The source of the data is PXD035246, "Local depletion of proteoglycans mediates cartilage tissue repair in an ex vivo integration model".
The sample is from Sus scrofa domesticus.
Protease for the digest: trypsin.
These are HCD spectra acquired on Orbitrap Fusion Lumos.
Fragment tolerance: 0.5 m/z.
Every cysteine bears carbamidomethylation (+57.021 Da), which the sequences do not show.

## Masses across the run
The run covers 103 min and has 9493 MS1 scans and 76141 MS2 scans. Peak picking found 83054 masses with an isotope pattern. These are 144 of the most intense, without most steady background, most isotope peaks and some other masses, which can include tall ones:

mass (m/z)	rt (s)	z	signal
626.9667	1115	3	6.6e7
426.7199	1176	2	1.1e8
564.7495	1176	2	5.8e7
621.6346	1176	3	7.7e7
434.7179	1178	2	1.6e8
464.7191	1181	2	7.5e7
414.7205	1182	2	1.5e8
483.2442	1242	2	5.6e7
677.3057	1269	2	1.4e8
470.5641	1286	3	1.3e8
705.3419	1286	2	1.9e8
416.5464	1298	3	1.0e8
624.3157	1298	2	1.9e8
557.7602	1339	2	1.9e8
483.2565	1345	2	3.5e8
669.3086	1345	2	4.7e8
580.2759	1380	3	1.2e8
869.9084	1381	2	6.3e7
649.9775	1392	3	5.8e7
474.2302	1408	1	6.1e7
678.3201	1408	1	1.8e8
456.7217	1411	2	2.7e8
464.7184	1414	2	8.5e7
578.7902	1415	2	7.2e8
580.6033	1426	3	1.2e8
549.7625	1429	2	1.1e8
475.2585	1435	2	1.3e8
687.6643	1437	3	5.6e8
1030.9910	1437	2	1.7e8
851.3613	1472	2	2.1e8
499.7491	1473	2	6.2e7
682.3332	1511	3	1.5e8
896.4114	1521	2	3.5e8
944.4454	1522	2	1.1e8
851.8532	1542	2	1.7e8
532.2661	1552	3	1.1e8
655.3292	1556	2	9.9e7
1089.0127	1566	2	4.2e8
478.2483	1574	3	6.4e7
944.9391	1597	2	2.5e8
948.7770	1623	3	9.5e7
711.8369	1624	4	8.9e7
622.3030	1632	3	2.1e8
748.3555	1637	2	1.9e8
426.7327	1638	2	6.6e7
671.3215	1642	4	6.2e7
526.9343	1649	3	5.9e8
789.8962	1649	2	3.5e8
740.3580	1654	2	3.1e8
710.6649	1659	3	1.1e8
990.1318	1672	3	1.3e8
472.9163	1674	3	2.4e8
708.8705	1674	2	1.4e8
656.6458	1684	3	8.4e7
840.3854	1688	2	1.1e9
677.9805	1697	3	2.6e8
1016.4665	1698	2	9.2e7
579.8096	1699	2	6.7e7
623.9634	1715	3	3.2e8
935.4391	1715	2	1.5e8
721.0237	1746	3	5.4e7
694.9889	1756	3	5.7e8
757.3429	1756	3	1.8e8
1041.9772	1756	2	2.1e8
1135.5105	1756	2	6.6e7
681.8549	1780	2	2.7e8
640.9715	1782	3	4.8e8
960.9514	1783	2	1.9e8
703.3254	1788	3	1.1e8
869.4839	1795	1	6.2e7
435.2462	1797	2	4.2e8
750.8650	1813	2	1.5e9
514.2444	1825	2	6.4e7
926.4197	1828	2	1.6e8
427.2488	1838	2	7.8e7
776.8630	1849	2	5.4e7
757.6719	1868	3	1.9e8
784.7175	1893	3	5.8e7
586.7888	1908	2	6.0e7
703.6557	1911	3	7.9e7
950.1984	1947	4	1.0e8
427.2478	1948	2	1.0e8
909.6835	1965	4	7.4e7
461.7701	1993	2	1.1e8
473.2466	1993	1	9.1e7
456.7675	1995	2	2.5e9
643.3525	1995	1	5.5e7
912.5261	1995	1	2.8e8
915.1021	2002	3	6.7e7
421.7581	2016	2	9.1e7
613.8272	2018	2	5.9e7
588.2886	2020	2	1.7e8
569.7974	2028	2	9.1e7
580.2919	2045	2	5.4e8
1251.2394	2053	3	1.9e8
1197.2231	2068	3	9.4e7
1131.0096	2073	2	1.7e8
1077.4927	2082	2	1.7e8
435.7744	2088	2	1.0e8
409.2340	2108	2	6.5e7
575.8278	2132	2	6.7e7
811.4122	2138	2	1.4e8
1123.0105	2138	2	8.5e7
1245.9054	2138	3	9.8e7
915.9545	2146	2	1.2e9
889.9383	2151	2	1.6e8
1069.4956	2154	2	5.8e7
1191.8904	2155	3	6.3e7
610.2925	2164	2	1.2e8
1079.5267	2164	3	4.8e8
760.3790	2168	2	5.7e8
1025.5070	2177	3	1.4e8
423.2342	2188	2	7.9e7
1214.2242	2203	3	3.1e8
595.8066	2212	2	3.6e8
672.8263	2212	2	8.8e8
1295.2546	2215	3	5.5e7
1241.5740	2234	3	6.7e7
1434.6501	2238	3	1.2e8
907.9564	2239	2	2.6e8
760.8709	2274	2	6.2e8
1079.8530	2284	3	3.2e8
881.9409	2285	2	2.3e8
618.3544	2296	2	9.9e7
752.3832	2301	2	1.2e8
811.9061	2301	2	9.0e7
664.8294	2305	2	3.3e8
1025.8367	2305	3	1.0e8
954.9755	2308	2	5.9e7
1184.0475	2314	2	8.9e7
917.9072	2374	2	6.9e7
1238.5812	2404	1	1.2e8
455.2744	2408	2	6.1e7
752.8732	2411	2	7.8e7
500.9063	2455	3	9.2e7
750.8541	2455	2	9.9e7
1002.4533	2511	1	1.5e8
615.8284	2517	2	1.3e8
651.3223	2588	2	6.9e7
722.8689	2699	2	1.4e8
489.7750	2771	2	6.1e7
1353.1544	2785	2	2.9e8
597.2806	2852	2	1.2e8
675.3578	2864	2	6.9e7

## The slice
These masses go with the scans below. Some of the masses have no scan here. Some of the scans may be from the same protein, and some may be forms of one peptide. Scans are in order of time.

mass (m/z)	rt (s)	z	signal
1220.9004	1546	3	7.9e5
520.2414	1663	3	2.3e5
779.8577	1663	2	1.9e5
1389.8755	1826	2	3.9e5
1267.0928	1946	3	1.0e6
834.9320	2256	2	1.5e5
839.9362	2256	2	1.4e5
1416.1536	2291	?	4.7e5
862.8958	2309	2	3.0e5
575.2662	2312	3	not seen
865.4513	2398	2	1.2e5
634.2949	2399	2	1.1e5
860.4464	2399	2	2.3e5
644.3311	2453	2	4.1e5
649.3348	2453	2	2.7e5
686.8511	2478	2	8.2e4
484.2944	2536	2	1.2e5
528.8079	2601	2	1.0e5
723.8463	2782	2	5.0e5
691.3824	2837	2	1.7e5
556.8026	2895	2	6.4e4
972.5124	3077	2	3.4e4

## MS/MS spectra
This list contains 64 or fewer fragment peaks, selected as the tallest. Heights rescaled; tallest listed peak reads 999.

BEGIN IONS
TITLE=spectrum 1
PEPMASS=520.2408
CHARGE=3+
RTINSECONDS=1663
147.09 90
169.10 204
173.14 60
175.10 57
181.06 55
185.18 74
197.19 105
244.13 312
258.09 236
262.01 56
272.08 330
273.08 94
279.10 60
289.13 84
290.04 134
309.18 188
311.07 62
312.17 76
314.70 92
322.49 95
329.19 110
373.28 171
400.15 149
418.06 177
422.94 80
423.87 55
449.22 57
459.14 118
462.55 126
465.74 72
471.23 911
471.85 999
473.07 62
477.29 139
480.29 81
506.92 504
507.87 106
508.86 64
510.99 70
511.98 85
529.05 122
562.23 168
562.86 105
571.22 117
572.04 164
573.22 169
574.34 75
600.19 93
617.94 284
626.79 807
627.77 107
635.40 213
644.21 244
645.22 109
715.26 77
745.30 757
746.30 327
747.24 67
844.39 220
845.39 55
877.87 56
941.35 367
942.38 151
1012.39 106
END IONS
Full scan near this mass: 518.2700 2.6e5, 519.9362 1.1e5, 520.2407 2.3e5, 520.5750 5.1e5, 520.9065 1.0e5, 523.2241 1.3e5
Peak labels: y1 +R = 175.10, y3 +HF = 459.14, y4 +N = 573.22, y5 +A = 644.21, y6 +T = 745.30, y6++ = 373.28, y7 +V = 844.39, y7++ = 422.94, y8 +P = 941.35, y8++ = 471.23, y8+++ = 314.70, y9 +A = 1012.39, y9++ = 506.92, y10++ +E = 571.22, y11++ +Q = 635.40, y12+++ +C = 477.29, b2 +EC = 290.04, b3 +Q = 418.06, y10-H2O++ = 562.23, b3-H2O = 400.15, b4-H2O = 529.05, b5-H2O = 600.19, b8-H2O++ = 449.22, a2 = 262.01, y4 13C = 574.34, y5 13C = 645.22, y6 13C = 746.30, y7 13C = 845.39, y8 13C = 942.38
Peptide: ECQEAPVTANHFR [confident, 99%]
Source protein: Cartilage intermediate layer protein 2 (CILP2, A0A8D1AJD5)

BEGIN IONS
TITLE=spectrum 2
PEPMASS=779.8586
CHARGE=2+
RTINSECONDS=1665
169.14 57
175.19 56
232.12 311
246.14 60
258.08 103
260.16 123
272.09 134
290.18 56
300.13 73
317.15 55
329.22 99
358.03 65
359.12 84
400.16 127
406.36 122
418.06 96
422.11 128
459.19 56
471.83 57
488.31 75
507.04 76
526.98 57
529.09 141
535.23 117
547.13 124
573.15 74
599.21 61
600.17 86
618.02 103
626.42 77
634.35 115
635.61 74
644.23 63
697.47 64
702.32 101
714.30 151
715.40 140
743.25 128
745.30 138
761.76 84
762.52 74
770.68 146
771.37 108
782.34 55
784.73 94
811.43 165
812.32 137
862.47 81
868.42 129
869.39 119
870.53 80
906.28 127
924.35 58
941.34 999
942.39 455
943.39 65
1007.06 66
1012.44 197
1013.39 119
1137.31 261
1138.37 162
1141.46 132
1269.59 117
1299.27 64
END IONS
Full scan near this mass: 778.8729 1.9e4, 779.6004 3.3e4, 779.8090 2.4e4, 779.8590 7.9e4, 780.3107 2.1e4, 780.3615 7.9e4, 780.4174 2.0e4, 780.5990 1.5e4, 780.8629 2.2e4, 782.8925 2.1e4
The same neutral mass as scan 1, in a different charge state and at about the same time. Recurring here: that scan's b3, y1, y3, y4, y5, y6, y8 and y9.
Peak labels: y1 +R = 175.19, y3 +HF = 459.19, y4 +N = 573.15, y5 +A = 644.23, y6 +T = 745.30, y8 +PV = 941.34, y9 +A = 1012.44, y10 +E = 1141.46, y11 +Q = 1269.59, b2 +EC = 290.18, b3 +Q = 418.06, b4 +E = 547.13, b5 +A = 618.02, y8-NH3 = 924.35, b2-H2O = 272.09, b3-H2O = 400.16, b4-H2O = 529.09, b5-H2O = 600.17, prec-H2O++ = 770.68, y8 13C = 942.39, y9 13C = 1013.39
Peptide: ECQEAPVTANHFR [confident, 99%]
Source protein: Cartilage intermediate layer protein 2 (CILP2, A0A8D1AJD5)

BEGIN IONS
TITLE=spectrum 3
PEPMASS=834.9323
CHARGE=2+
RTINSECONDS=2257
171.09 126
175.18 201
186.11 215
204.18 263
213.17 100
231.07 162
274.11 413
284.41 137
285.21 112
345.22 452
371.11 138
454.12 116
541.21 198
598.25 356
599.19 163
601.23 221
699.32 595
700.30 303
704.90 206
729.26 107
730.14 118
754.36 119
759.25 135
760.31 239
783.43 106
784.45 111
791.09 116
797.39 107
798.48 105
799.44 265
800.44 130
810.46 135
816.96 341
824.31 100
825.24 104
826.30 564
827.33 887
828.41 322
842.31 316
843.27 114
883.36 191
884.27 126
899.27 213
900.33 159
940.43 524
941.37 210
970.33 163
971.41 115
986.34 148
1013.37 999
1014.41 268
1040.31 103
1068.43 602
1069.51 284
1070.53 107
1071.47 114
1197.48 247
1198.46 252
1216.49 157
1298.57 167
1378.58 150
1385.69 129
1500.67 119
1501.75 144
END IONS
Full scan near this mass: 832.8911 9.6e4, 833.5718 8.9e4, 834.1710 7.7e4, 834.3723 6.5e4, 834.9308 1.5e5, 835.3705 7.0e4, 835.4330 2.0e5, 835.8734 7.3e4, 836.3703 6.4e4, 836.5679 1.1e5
Peak labels: y2 +VR = 274.11, y3 +A = 345.22, y5 +PV = 541.21, y6 +G = 598.25, y7 +T = 699.32, y8 +Q = 827.33, y9 +L = 940.43, y10 +Q = 1068.43, y11 +E = 1197.48, y12 +T = 1298.57, y13 +S = 1385.69, y14 +D = 1500.67, y15++ +P = 799.44, b4 = 371.11, b6 +TE = 601.23, b7 +Q = 729.26, b8 +L = 842.31, b9 +Q = 970.33, b10 +T = 1071.47, b5-H2O = 454.12, b8-H2O = 824.31, b8-NH3 = 825.24, b14-NH3 = 1378.58, prec-H2O++ = 826.30, y6 13C = 599.19, y7 13C = 700.30, y8 13C = 828.41, b8 13C = 843.27, y9 13C = 941.37, b9 13C = 971.41, y10 13C = 1069.51
Peptide: APDSTEQLQTGPVAVR [confident, 99%]
Source protein: Cartilage intermediate layer protein 2 (CILP2, A0A8D1AJD5)

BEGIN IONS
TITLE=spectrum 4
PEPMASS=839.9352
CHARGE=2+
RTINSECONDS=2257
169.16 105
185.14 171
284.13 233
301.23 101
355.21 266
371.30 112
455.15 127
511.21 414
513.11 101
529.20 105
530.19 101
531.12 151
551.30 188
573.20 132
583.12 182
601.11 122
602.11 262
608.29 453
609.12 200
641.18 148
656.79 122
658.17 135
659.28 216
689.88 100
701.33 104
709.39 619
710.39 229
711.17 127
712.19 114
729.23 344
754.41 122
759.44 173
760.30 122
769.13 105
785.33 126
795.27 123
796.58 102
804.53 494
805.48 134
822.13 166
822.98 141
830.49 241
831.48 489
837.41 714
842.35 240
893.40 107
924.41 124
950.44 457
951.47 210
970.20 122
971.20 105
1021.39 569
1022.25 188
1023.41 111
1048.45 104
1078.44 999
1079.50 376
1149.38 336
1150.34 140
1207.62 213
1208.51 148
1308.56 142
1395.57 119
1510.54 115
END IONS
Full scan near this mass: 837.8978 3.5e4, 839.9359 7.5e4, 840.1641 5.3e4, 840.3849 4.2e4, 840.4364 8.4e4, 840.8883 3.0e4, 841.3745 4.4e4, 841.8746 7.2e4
Against scan 3, this peptide measures about 10.01 Da heavier. Shared peaks include that scan's b6, b7 and b8. Moved by the same mass: scan 3's y3 to 355.21, y5 to 551.30, y6 to 608.29, y7 to 709.39, y8 to 837.41.
Peak labels: y1 +R[Label:13C(6)15N(4)] = 185.14, y3 +AV = 355.21, y5 +PV = 551.30, y6 +G = 608.29, y7 +T = 709.39, y8 +Q = 837.41, y9 +L = 950.44, y10 +Q = 1078.44, y11 +E = 1207.62, y12 +T = 1308.56, y15++ +PDS = 804.53, b2 +AP = 169.16, b6 = 601.11, b7 +Q = 729.23, b8 +L = 842.35, b14 = 1395.57, b6-H2O = 583.12, a6 = 573.20, a7 = 701.33, y2 or b3 = 284.13, y6 13C = 609.12, y7 13C = 710.39, y9 13C = 951.47, y10 13C = 1079.50
Peptide: APDSTEQLQTGPVAVR[Label:13C(6)15N(4)] [confident, 99%]
Source protein: Cartilage intermediate layer protein 2 (CILP2, A0A8D1AJD5)

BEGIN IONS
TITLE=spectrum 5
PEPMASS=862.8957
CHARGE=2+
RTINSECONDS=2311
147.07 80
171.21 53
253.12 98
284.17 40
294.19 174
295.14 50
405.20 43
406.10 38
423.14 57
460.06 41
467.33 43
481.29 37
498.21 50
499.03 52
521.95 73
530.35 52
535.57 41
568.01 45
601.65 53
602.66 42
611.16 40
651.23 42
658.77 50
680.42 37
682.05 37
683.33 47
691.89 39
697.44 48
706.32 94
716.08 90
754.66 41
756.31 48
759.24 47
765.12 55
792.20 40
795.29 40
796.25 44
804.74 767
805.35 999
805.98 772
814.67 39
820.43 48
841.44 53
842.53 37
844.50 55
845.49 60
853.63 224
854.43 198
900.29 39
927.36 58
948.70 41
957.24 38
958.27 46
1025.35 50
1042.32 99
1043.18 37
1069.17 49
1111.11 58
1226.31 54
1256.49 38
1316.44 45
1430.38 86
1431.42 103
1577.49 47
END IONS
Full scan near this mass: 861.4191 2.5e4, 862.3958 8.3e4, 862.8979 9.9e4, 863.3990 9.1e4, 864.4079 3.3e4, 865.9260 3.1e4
Peak labels: y1 +K = 147.07, y2 +F = 294.19, y3 +E = 423.14, y11 = 1226.31, y12++ +R = 691.89, y13++ +E = 756.31, y14++ +P = 805.35, b4 = 498.21, b8 = 900.29, b13 = 1430.38, b13++ = 716.08, b14 +F = 1577.49, y3-H2O = 405.20, b7-H2O = 795.29, b7-NH3 = 796.25, y9 or b10 = 1042.32
Peptide: DPERPSMSAACVEFK as its M+1 isotope [confident, 99%]
Source protein: Cartilage intermediate layer protein 2 (CILP2, A0A8D1AJD5)

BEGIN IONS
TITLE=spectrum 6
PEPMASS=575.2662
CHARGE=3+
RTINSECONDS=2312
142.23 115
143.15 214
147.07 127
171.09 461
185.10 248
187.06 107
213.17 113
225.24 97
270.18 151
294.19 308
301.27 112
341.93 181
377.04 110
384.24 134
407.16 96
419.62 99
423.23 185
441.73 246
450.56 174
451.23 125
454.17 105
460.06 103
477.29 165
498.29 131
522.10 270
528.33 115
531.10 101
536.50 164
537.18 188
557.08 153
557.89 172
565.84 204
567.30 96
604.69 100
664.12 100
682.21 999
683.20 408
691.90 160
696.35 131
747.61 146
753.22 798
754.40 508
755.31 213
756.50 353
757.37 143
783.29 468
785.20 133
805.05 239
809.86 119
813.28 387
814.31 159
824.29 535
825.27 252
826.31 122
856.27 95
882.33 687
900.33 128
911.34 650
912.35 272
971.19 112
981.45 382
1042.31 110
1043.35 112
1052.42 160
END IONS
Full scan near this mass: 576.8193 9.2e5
Peak labels: y1 +K = 147.07, y2 +F = 294.19, y3 +E = 423.23, y6 +ACV = 753.22, y6++ = 377.04, y7 +A = 824.29, y8 +S = 911.34, y12++ = 691.90, y13++ +E = 756.50, y14++ +P = 805.05, b7 = 813.28, b7++ = 407.16, b8 +S = 900.33, b8++ = 450.56, b8-H2O = 882.33, b8-H2O++ = 441.73, b9-H2O++ = 477.29, b6-H2O or y5-H2O = 664.12, y5 or b6 = 682.21, y9 or b10 = 1042.31, y6 13C = 754.40, b7 13C = 814.31, y7 13C = 825.27, y8 13C = 912.35
Peptide: DPERPSMSAACVEFK [confident, 99%]
Source protein: Cartilage intermediate layer protein 2 (CILP2, A0A8D1AJD5)

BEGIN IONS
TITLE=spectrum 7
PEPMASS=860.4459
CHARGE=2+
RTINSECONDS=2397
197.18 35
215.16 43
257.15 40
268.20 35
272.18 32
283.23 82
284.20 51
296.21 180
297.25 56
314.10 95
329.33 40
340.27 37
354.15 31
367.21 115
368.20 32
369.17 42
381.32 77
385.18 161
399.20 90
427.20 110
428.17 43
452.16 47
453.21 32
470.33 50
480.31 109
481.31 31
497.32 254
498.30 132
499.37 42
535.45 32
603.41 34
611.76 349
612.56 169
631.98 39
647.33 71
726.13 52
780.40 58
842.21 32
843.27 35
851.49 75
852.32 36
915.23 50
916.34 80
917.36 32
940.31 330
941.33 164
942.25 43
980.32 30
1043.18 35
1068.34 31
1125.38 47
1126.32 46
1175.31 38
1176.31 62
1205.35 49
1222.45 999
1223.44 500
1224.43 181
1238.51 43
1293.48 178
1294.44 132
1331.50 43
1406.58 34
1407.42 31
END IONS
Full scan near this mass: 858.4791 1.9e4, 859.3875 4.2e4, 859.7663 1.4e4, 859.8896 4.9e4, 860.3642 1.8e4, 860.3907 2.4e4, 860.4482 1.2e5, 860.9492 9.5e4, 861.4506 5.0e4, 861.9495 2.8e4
Peak labels: y2 +PR = 272.18, y4 +PQ = 497.32, y7 +ACD = 843.27, y8 +P = 940.31, y9 +Q = 1068.34, y10 +G = 1125.38, y11 +P = 1222.45, y11++ = 611.76, y12 +A = 1293.48, y12++ = 647.33, y13 +L = 1406.58, b2 +LT = 215.16, b3 +V = 314.10, b4 +L = 427.20, b8 = 780.40, b2-H2O = 197.18, b3-H2O = 296.21, b5-H2O = 480.31, a4 = 399.20, a5 = 470.33, prec-H2O++ = 851.49, b4 13C = 428.17, b5-H2O 13C = 481.31, y8 13C = 941.33, y12 13C = 1294.44, y13 13C = 1407.42
Peptide: LTVLAPGQPACDPQPR [confident, 99%]
Source protein: Cartilage intermediate layer protein 2 (CILP2, A0A8D1AJD5)

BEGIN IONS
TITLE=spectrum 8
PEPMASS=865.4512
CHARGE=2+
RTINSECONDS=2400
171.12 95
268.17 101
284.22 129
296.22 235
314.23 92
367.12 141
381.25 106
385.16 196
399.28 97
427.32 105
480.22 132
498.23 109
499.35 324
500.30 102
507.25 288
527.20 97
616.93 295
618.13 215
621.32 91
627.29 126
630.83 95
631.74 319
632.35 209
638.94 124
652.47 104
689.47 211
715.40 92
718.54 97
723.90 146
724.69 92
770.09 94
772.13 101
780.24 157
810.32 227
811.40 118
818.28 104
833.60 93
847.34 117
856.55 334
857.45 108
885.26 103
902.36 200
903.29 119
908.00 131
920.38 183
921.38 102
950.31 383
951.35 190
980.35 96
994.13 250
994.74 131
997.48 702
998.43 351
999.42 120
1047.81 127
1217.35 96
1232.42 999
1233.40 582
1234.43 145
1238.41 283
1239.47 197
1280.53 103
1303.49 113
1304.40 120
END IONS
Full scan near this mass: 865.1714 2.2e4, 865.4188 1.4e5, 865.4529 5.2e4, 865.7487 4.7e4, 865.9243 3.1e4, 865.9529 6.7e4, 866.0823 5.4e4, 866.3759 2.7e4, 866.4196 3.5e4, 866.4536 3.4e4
Relative to scan 7, the neutral mass is about 10.01 Da heavier. Shared peaks include that scan's b3, b4 and b8. Moved by the same mass, divided by the ion's charge: scan 7's y4 to 507.25, y8 to 950.31, y11 to 1232.42, y11++ to 616.93, y12 to 1303.49.
Peak labels: y4 = 507.25, y8 = 950.31, y11 +PGQ = 1232.42, y11++ = 616.93, y12 +A = 1303.49, b3 +LTV = 314.23, b4 +L = 427.32, b5 +A = 498.23, b8 +PGQ = 780.24, b3-H2O = 296.22, b5-H2O = 480.22, a4 = 399.28, b7 or y12++ = 652.47, prec-H2O++ = 856.55, y8 13C = 951.35, y11 13C = 1233.40
Peptide: LTVLAPGQPACDPQPR[Label:13C(6)15N(4)] [leaning, 75%]
Source protein: Cartilage intermediate layer protein 2 (CILP2, A0A8D1AJD5), if the peptide is right

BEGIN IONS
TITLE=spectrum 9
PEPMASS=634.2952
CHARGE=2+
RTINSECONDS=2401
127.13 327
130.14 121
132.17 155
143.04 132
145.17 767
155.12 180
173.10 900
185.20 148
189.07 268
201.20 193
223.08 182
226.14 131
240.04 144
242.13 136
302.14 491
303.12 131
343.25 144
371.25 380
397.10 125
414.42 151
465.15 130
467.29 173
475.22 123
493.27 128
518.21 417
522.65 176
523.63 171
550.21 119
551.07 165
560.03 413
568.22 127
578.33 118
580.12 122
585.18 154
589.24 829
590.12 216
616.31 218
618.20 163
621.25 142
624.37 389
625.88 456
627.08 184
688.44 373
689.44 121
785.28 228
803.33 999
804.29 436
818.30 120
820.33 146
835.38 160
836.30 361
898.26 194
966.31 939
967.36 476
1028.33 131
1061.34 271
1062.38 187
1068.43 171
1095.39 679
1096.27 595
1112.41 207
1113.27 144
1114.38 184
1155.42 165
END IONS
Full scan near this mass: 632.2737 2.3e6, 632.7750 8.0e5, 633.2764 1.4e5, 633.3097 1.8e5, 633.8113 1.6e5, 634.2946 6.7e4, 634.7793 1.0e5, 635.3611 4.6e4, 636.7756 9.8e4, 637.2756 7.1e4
Peak labels: y1 +R[Label:13C(6)15N(4)] = 185.20, y3 +GE = 371.25, y4 +F = 518.21, y5 +A = 589.24, y6 +V = 688.44, y7 +D = 803.33, y8 +Y = 966.31, y9 +E = 1095.39, b2 +TA = 173.10, b3 +E = 302.14, b4 +Y = 465.15, b5 +D = 580.12, y7-H2O = 785.28, b2-H2O = 155.12, a2 = 145.17, y5 13C = 590.12, y6 13C = 689.44, y7 13C = 804.29, y8 13C = 967.36, y9 13C = 1096.27
Peptide: TAEYDVAFGER[Label:13C(6)15N(4)] [confident, 99%]
Source protein: Collagen alpha-1(VI) chain (A0A480QX91)

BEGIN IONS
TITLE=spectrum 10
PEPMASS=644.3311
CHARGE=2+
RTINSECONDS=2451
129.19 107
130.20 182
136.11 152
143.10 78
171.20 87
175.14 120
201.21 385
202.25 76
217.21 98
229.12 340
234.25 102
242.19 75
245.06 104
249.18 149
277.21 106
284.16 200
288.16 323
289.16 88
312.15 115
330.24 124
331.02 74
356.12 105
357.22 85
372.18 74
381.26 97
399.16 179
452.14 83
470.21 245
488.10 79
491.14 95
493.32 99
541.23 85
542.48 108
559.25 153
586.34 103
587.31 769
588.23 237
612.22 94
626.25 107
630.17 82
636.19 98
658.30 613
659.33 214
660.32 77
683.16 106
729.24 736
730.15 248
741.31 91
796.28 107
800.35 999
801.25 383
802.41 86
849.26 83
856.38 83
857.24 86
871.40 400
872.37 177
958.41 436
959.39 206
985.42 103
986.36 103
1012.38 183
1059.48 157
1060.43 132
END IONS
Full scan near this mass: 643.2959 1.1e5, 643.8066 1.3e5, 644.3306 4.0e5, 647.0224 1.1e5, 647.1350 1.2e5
Peak labels: y1 +R = 175.14, y2 +L = 288.16, y5 +PSD = 587.31, y6 +A = 658.30, y7 +A = 729.24, y8 +A = 800.35, y9 +A = 871.40, y10 +S = 958.41, y11 +T = 1059.48, b2 +DL = 229.12, b5 +TSA = 488.10, b6 +A = 559.25, b7 +A = 630.17, b3-H2O = 312.15, b4-H2O = 399.16, b5-H2O = 470.21, b6-H2O = 541.23, b7-H2O = 612.22, a2 = 201.21, y5 13C = 588.23, y6 13C = 659.33, y7 13C = 730.15, y8 13C = 801.25, y9 13C = 872.37, y10 13C = 959.39, y11 13C = 1060.43
Peptide: DLTSAAAAPSDLR [confident, 99%]
Source protein: Cartilage intermediate layer protein 2 (CILP2, A0A8D1AJD5)

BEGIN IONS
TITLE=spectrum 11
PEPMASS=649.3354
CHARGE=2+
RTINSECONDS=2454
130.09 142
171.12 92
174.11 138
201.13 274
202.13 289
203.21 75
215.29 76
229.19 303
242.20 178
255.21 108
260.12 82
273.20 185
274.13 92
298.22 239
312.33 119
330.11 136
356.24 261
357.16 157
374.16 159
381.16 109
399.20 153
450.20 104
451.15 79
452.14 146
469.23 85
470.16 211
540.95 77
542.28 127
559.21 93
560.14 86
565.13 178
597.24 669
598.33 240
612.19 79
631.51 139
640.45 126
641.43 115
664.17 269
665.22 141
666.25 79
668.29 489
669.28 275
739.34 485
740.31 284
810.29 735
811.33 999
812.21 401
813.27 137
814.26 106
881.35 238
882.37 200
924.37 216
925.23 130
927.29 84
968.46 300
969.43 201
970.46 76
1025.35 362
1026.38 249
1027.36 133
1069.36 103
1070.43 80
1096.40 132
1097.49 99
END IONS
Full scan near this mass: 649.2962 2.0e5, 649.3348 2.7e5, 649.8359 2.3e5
Against scan 10, the neutral mass is about 10.01 Da heavier. Recurring here: that scan's b2 and b6. Moved by the same mass: that scan's y2 to 298.22, y5 to 597.24, y6 to 668.29, y7 to 739.34, y8 to 810.29.
Peak labels: y2 +LR[Label:13C(6)15N(4)] = 298.22, y5 +PSD = 597.24, y6 +A = 668.29, y7 +A = 739.34, y8 +A = 810.29, y9 +A = 881.35, y10 +S = 968.46, y11 +T = 1069.36, b2 +DL = 229.19, b3 +T = 330.11, b6 +SAA = 559.21, b4-H2O = 399.20, b5-H2O = 470.16, b7-H2O = 612.19, a2 = 201.13, prec-H2O++ = 640.45, y5 13C = 598.33, y6 13C = 669.28, y7 13C = 740.31, y10 13C = 969.43, y11 13C = 1070.43
Peptide: DLTSAAAAPSDLR[Label:13C(6)15N(4)] [confident, 99%]
Source protein: Cartilage intermediate layer protein 2 (CILP2, A0A8D1AJD5)

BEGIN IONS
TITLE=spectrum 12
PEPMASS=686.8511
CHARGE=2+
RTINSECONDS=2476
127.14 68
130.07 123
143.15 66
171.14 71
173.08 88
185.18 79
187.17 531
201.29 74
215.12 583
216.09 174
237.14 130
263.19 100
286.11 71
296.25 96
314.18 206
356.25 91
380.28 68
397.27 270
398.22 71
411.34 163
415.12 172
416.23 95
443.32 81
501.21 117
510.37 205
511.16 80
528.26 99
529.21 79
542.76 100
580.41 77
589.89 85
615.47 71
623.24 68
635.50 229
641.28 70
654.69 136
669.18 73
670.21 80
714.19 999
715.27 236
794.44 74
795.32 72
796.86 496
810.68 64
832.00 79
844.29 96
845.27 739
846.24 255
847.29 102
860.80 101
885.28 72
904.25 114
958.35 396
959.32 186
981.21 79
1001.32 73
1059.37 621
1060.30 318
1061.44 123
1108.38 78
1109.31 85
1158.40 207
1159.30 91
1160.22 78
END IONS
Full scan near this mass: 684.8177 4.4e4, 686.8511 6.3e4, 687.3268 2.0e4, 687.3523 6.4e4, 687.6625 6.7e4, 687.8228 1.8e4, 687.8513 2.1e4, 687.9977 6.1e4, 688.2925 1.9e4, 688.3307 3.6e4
Peak labels: y1 +R[Label:13C(6)15N(4)] = 185.18, y6 = 714.19, y7 +M = 845.27, y8 +I = 958.35, y9 +T = 1059.37, y10 +V = 1158.40, b2 +TL = 215.12, b3 +V = 314.18, b4 +T = 415.12, b5 +I = 528.26, b4-H2O = 397.27, b5-H2O = 510.37, b6-H2O = 641.28, a2 = 187.17, a3 = 286.11, b4-H2O 13C = 398.22, y6 13C = 715.27, y7 13C = 846.24, y8 13C = 959.32, y9 13C = 1060.30, y10 13C = 1159.30
Peptide: TLVTIMPQGSCR[Label:13C(6)15N(4)] [confident, 99%]
Source protein: Cartilage intermediate layer protein 2 (CILP2, A0A8D1AJD5)

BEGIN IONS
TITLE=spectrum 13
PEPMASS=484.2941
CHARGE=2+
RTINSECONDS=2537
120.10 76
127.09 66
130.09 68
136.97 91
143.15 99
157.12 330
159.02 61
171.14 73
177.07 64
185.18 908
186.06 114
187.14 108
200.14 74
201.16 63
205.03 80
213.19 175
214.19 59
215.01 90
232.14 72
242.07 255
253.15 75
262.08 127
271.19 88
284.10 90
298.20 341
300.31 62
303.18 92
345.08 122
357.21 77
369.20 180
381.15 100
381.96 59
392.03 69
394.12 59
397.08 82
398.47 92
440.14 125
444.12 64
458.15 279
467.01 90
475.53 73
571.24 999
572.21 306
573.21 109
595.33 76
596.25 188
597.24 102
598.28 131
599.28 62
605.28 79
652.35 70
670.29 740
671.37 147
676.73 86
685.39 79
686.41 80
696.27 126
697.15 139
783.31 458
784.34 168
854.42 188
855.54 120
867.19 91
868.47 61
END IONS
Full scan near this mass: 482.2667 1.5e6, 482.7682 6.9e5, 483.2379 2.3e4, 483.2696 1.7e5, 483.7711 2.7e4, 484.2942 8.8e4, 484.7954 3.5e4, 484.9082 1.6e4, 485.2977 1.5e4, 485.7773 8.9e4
Peak labels: y2 +GR[Label:13C(6)15N(4)] = 242.07, y3 +D = 357.21, y4 +T = 458.15, y5 +I = 571.24, y6 +V = 670.29, y7 +L = 783.31, y8 +A = 854.42, b3 +IAL = 298.20, b4 +V = 397.08, y4-H2O = 440.14, y6-H2O = 652.35, a2 = 157.12, a4 = 369.20, y1 or b2 = 185.18, y5 13C = 572.21, y6 13C = 671.37, y7 13C = 784.34, y8 13C = 855.54
Peptide: IALVITDGR[Label:13C(6)15N(4)] [confident, 99%]
Source protein: Collagen alpha-1(VI) chain (A0A480QX91)

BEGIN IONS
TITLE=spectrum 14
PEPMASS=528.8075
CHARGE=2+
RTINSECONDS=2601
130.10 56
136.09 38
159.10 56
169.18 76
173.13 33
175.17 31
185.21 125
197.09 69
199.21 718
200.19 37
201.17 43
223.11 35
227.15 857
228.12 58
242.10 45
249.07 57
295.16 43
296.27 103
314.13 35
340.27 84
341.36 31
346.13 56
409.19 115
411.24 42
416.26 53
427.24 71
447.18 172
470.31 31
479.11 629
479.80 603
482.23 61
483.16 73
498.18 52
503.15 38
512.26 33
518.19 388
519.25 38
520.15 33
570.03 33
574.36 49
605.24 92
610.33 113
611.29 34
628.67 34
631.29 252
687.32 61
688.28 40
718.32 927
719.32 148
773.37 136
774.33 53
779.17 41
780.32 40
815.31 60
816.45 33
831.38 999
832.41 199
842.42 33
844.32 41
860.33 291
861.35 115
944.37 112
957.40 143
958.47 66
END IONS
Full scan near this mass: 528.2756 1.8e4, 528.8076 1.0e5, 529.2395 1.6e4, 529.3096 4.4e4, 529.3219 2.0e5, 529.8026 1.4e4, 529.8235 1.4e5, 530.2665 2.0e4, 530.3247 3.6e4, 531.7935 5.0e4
Peak labels: y1 +R[Label:13C(6)15N(4)] = 185.21, y3 +LL = 411.24, y4 +A = 482.23, y5 +Q = 610.33, y6 +Y = 773.37, y7 +S = 860.33, y8 +P = 957.40, y8++ = 479.11, b2 +VP = 197.09, b4 +SY = 447.18, y7-H2O = 842.42, a2 = 169.18, imm Y = 136.09, y5 13C = 611.29, y6 13C = 774.33, y7 13C = 861.35, y8 13C = 958.47
Peptide: VPSYQALLR[Label:13C(6)15N(4)] [confident, 99%]
Source protein: Collagen alpha-1(VI) chain (A0A480QX91)

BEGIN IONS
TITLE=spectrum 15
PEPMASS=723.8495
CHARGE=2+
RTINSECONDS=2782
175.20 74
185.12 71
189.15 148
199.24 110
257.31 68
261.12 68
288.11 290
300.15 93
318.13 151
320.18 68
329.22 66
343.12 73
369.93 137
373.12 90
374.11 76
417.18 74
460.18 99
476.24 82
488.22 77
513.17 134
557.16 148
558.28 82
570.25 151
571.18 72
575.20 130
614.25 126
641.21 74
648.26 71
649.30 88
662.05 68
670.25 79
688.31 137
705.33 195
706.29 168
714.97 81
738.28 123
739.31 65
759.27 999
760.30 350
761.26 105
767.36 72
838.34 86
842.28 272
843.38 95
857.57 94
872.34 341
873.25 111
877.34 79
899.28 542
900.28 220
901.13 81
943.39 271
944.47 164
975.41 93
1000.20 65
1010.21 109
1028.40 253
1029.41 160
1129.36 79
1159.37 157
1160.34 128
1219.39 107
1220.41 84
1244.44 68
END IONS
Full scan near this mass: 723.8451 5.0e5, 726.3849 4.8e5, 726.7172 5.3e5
Peak labels: y4 = 460.18, y7 +PSD = 759.27, y8 +L = 872.34, y9 +A = 943.39, y10 +W = 1129.36, b3 +TTD = 318.13, b6 +WAL = 688.31, y3-H2O = 343.12, b2-H2O = 185.12, b3-H2O = 300.15, b6-H2O = 670.25, b7-H2O = 767.36, a4 = 476.24, b5-H2O or y5-H2O = 557.16, b5 or y5 = 575.20, prec-H2O++ = 714.97, y7 13C = 760.30, y8 13C = 873.25, y9 13C = 944.47
Peptide: TTDWALPSDVGER [fairly confident, 95%]
Source protein: Cartilage intermediate layer protein 2 (CILP2, A0A8D1AJD5)

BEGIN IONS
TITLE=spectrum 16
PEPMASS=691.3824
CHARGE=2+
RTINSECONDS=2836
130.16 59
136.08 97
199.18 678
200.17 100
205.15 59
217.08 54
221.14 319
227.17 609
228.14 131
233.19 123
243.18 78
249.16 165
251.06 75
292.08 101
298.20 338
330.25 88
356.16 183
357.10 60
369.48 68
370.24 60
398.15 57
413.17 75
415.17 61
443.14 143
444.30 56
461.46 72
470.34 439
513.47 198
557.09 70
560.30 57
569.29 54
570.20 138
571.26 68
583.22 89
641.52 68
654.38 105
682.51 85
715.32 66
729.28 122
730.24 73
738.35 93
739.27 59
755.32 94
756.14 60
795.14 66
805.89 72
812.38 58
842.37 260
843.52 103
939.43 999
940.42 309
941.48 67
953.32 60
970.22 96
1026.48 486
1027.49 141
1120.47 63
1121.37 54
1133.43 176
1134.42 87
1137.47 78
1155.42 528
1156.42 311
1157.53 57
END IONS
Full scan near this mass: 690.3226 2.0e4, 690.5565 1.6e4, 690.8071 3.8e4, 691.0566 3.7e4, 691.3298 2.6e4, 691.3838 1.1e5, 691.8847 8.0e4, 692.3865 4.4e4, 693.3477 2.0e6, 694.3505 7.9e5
Peak labels: y2 +IR[Label:13C(6)15N(4)] = 298.20, y3 +D = 413.17, y5 +LG = 583.22, y6 +A = 654.38, y7 +T = 755.32, y8 +S = 842.37, y9 +P = 939.43, y10 +S = 1026.48, y11 +E = 1155.42, b2 +LL = 227.17, b3 +E = 356.16, b4 +S = 443.14, y7-NH3 = 738.35, y11-H2O = 1137.47, a2 = 199.18, a4 = 415.17, y4 or y9++ = 470.34, prec-H2O++ = 682.51, b3 13C = 357.10, b4 13C = 444.30, y7 13C = 756.14, y8 13C = 843.52, y9 13C = 940.42, y10 13C = 1027.49, y11 13C = 1156.42
Peptide: LLESPSTALGDIR[Label:13C(6)15N(4)] [confident, 99%]
Source protein: Cartilage intermediate layer protein 2 (CILP2, A0A8D1AJD5)

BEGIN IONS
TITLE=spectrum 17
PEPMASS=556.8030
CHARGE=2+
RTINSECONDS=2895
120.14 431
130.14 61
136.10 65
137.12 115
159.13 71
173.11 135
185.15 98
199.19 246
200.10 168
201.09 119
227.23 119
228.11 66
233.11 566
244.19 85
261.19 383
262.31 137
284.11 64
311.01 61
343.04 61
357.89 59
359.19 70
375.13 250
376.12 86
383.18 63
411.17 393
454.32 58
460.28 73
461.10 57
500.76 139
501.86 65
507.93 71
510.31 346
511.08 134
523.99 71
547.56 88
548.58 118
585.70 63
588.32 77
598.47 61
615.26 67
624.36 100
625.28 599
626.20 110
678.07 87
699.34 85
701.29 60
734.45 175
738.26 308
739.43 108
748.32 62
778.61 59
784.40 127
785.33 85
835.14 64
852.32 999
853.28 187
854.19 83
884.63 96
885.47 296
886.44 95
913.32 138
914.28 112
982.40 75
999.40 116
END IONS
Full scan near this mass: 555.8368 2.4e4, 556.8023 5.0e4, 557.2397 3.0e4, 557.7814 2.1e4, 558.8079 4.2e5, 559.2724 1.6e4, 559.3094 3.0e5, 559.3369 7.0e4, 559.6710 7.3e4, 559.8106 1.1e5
Peak labels: y1 +R[Label:13C(6)15N(4)] = 185.15, y3 +PE = 411.17, y4 +V = 510.31, y5 +D = 625.28, y6 +L = 738.26, y7 +N = 852.32, y8 +F = 999.40, b2 +LF = 261.19, b3 +N = 375.13, y8-NH3 = 982.40, a2 = 233.11, a4 = 460.28, prec-H2O++ = 547.56, prec-NH3++ = 548.58, imm F = 120.14, b3 13C = 376.12, y5 13C = 626.20, y6 13C = 739.43, y7 13C = 853.28
Peptide: LFNLDVPER[Label:13C(6)15N(4)] [confident, 99%]
Source protein: Cartilage intermediate layer protein 2 (CILP2, A0A8D1AJD5)

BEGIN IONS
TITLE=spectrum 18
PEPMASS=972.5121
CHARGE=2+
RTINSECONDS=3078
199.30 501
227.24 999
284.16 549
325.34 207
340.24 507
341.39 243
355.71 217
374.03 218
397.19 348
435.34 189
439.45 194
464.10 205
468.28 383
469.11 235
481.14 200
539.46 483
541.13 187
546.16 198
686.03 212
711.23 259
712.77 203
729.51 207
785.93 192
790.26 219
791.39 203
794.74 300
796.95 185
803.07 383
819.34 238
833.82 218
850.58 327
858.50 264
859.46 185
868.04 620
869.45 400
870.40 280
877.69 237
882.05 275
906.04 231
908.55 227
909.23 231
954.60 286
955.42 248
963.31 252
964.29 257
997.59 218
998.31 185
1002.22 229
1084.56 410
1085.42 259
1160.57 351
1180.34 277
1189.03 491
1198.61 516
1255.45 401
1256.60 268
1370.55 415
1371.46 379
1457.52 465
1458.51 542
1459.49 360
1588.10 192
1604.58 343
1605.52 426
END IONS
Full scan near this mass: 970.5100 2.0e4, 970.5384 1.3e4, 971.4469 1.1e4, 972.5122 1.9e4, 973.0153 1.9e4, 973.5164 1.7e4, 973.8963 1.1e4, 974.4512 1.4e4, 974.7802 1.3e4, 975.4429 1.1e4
Peak labels: y2 +EK[Label:13C(6)15N(2)] = 284.16, y3 +I = 397.19, y4 +A = 468.28, y5 +A = 539.46, y9 = 869.45, y9++ = 435.34, y10 +Q = 997.59, y11 +S = 1084.56, y12 +N = 1198.61, y13 +G = 1255.45, y14 +D = 1370.55, y14++ = 686.03, y15 +S = 1457.52, y15++ = 729.51, y16 +F = 1604.58, y16++ = 803.07, b2 +LL = 227.24, b3 +L = 340.24, a2 = 199.30, prec-H2O++ = 963.31, y9 13C = 870.40, y11 13C = 1085.42, y13 13C = 1256.60, y14 13C = 1371.46, y16 13C = 1605.52
Peptide: LLLFSDGNSQGTTAAAIEK[Label:13C(6)15N(2)] [confident, 99%]
Source protein: Collagen alpha-1(VI) chain (A0A480QX91)

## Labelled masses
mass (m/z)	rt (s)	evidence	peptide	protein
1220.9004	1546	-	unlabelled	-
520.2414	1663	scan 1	ECQEAPVTANHFR	CILP2
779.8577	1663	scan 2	ECQEAPVTANHFR	CILP2
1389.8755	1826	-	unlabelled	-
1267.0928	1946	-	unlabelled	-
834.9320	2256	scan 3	APDSTEQLQTGPVAVR	CILP2
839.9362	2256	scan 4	APDSTEQLQTGPVAVR[Label:13C(6)15N(4)]	CILP2
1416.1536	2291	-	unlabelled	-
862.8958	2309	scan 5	DPERPSMSAACVEFK as its M+1 isotope	CILP2
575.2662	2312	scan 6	DPERPSMSAACVEFK	CILP2
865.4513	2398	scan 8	LTVLAPGQPACDPQPR[Label:13C(6)15N(4)] (uncertain)	CILP2, if the peptide is right
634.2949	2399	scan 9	TAEYDVAFGER[Label:13C(6)15N(4)]	Collagen alpha-1(VI) chain (A0A480QX91)
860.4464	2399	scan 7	LTVLAPGQPACDPQPR	CILP2
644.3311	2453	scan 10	DLTSAAAAPSDLR	CILP2
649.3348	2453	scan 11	DLTSAAAAPSDLR[Label:13C(6)15N(4)]	CILP2
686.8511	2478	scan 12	TLVTIMPQGSCR[Label:13C(6)15N(4)]	CILP2
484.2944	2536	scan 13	IALVITDGR[Label:13C(6)15N(4)]	Collagen alpha-1(VI) chain (A0A480QX91)
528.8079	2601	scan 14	VPSYQALLR[Label:13C(6)15N(4)]	Collagen alpha-1(VI) chain (A0A480QX91)
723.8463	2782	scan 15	TTDWALPSDVGER	CILP2
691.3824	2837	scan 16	LLESPSTALGDIR[Label:13C(6)15N(4)]	CILP2
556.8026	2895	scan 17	LFNLDVPER[Label:13C(6)15N(4)]	CILP2
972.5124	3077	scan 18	LLLFSDGNSQGTTAAAIEK[Label:13C(6)15N(2)]	Collagen alpha-1(VI) chain (A0A480QX91)

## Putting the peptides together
- Scans 1, 2, 3, 4, 5, 6, 7, 10, 11, 12, 15, 16 and 17: 9 peptides of Cartilage intermediate layer protein 2 (CILP2, A0A8D1AJD5). These scans cover residues 106-118, 382-397, 621-633, 656-671, 733-741, 893-905, 987-1001, 1015-1026 and 1125-1137 of its 1163 residues. Scan 8 may belong here too.
- Scans 9, 13, 14 and 18: 4 peptides of Collagen alpha-1(VI) chain (A0A480QX91). These scans cover residues 845-853, 1060-1078, 1112-1122 and 1127-1135 of its 1149 residues.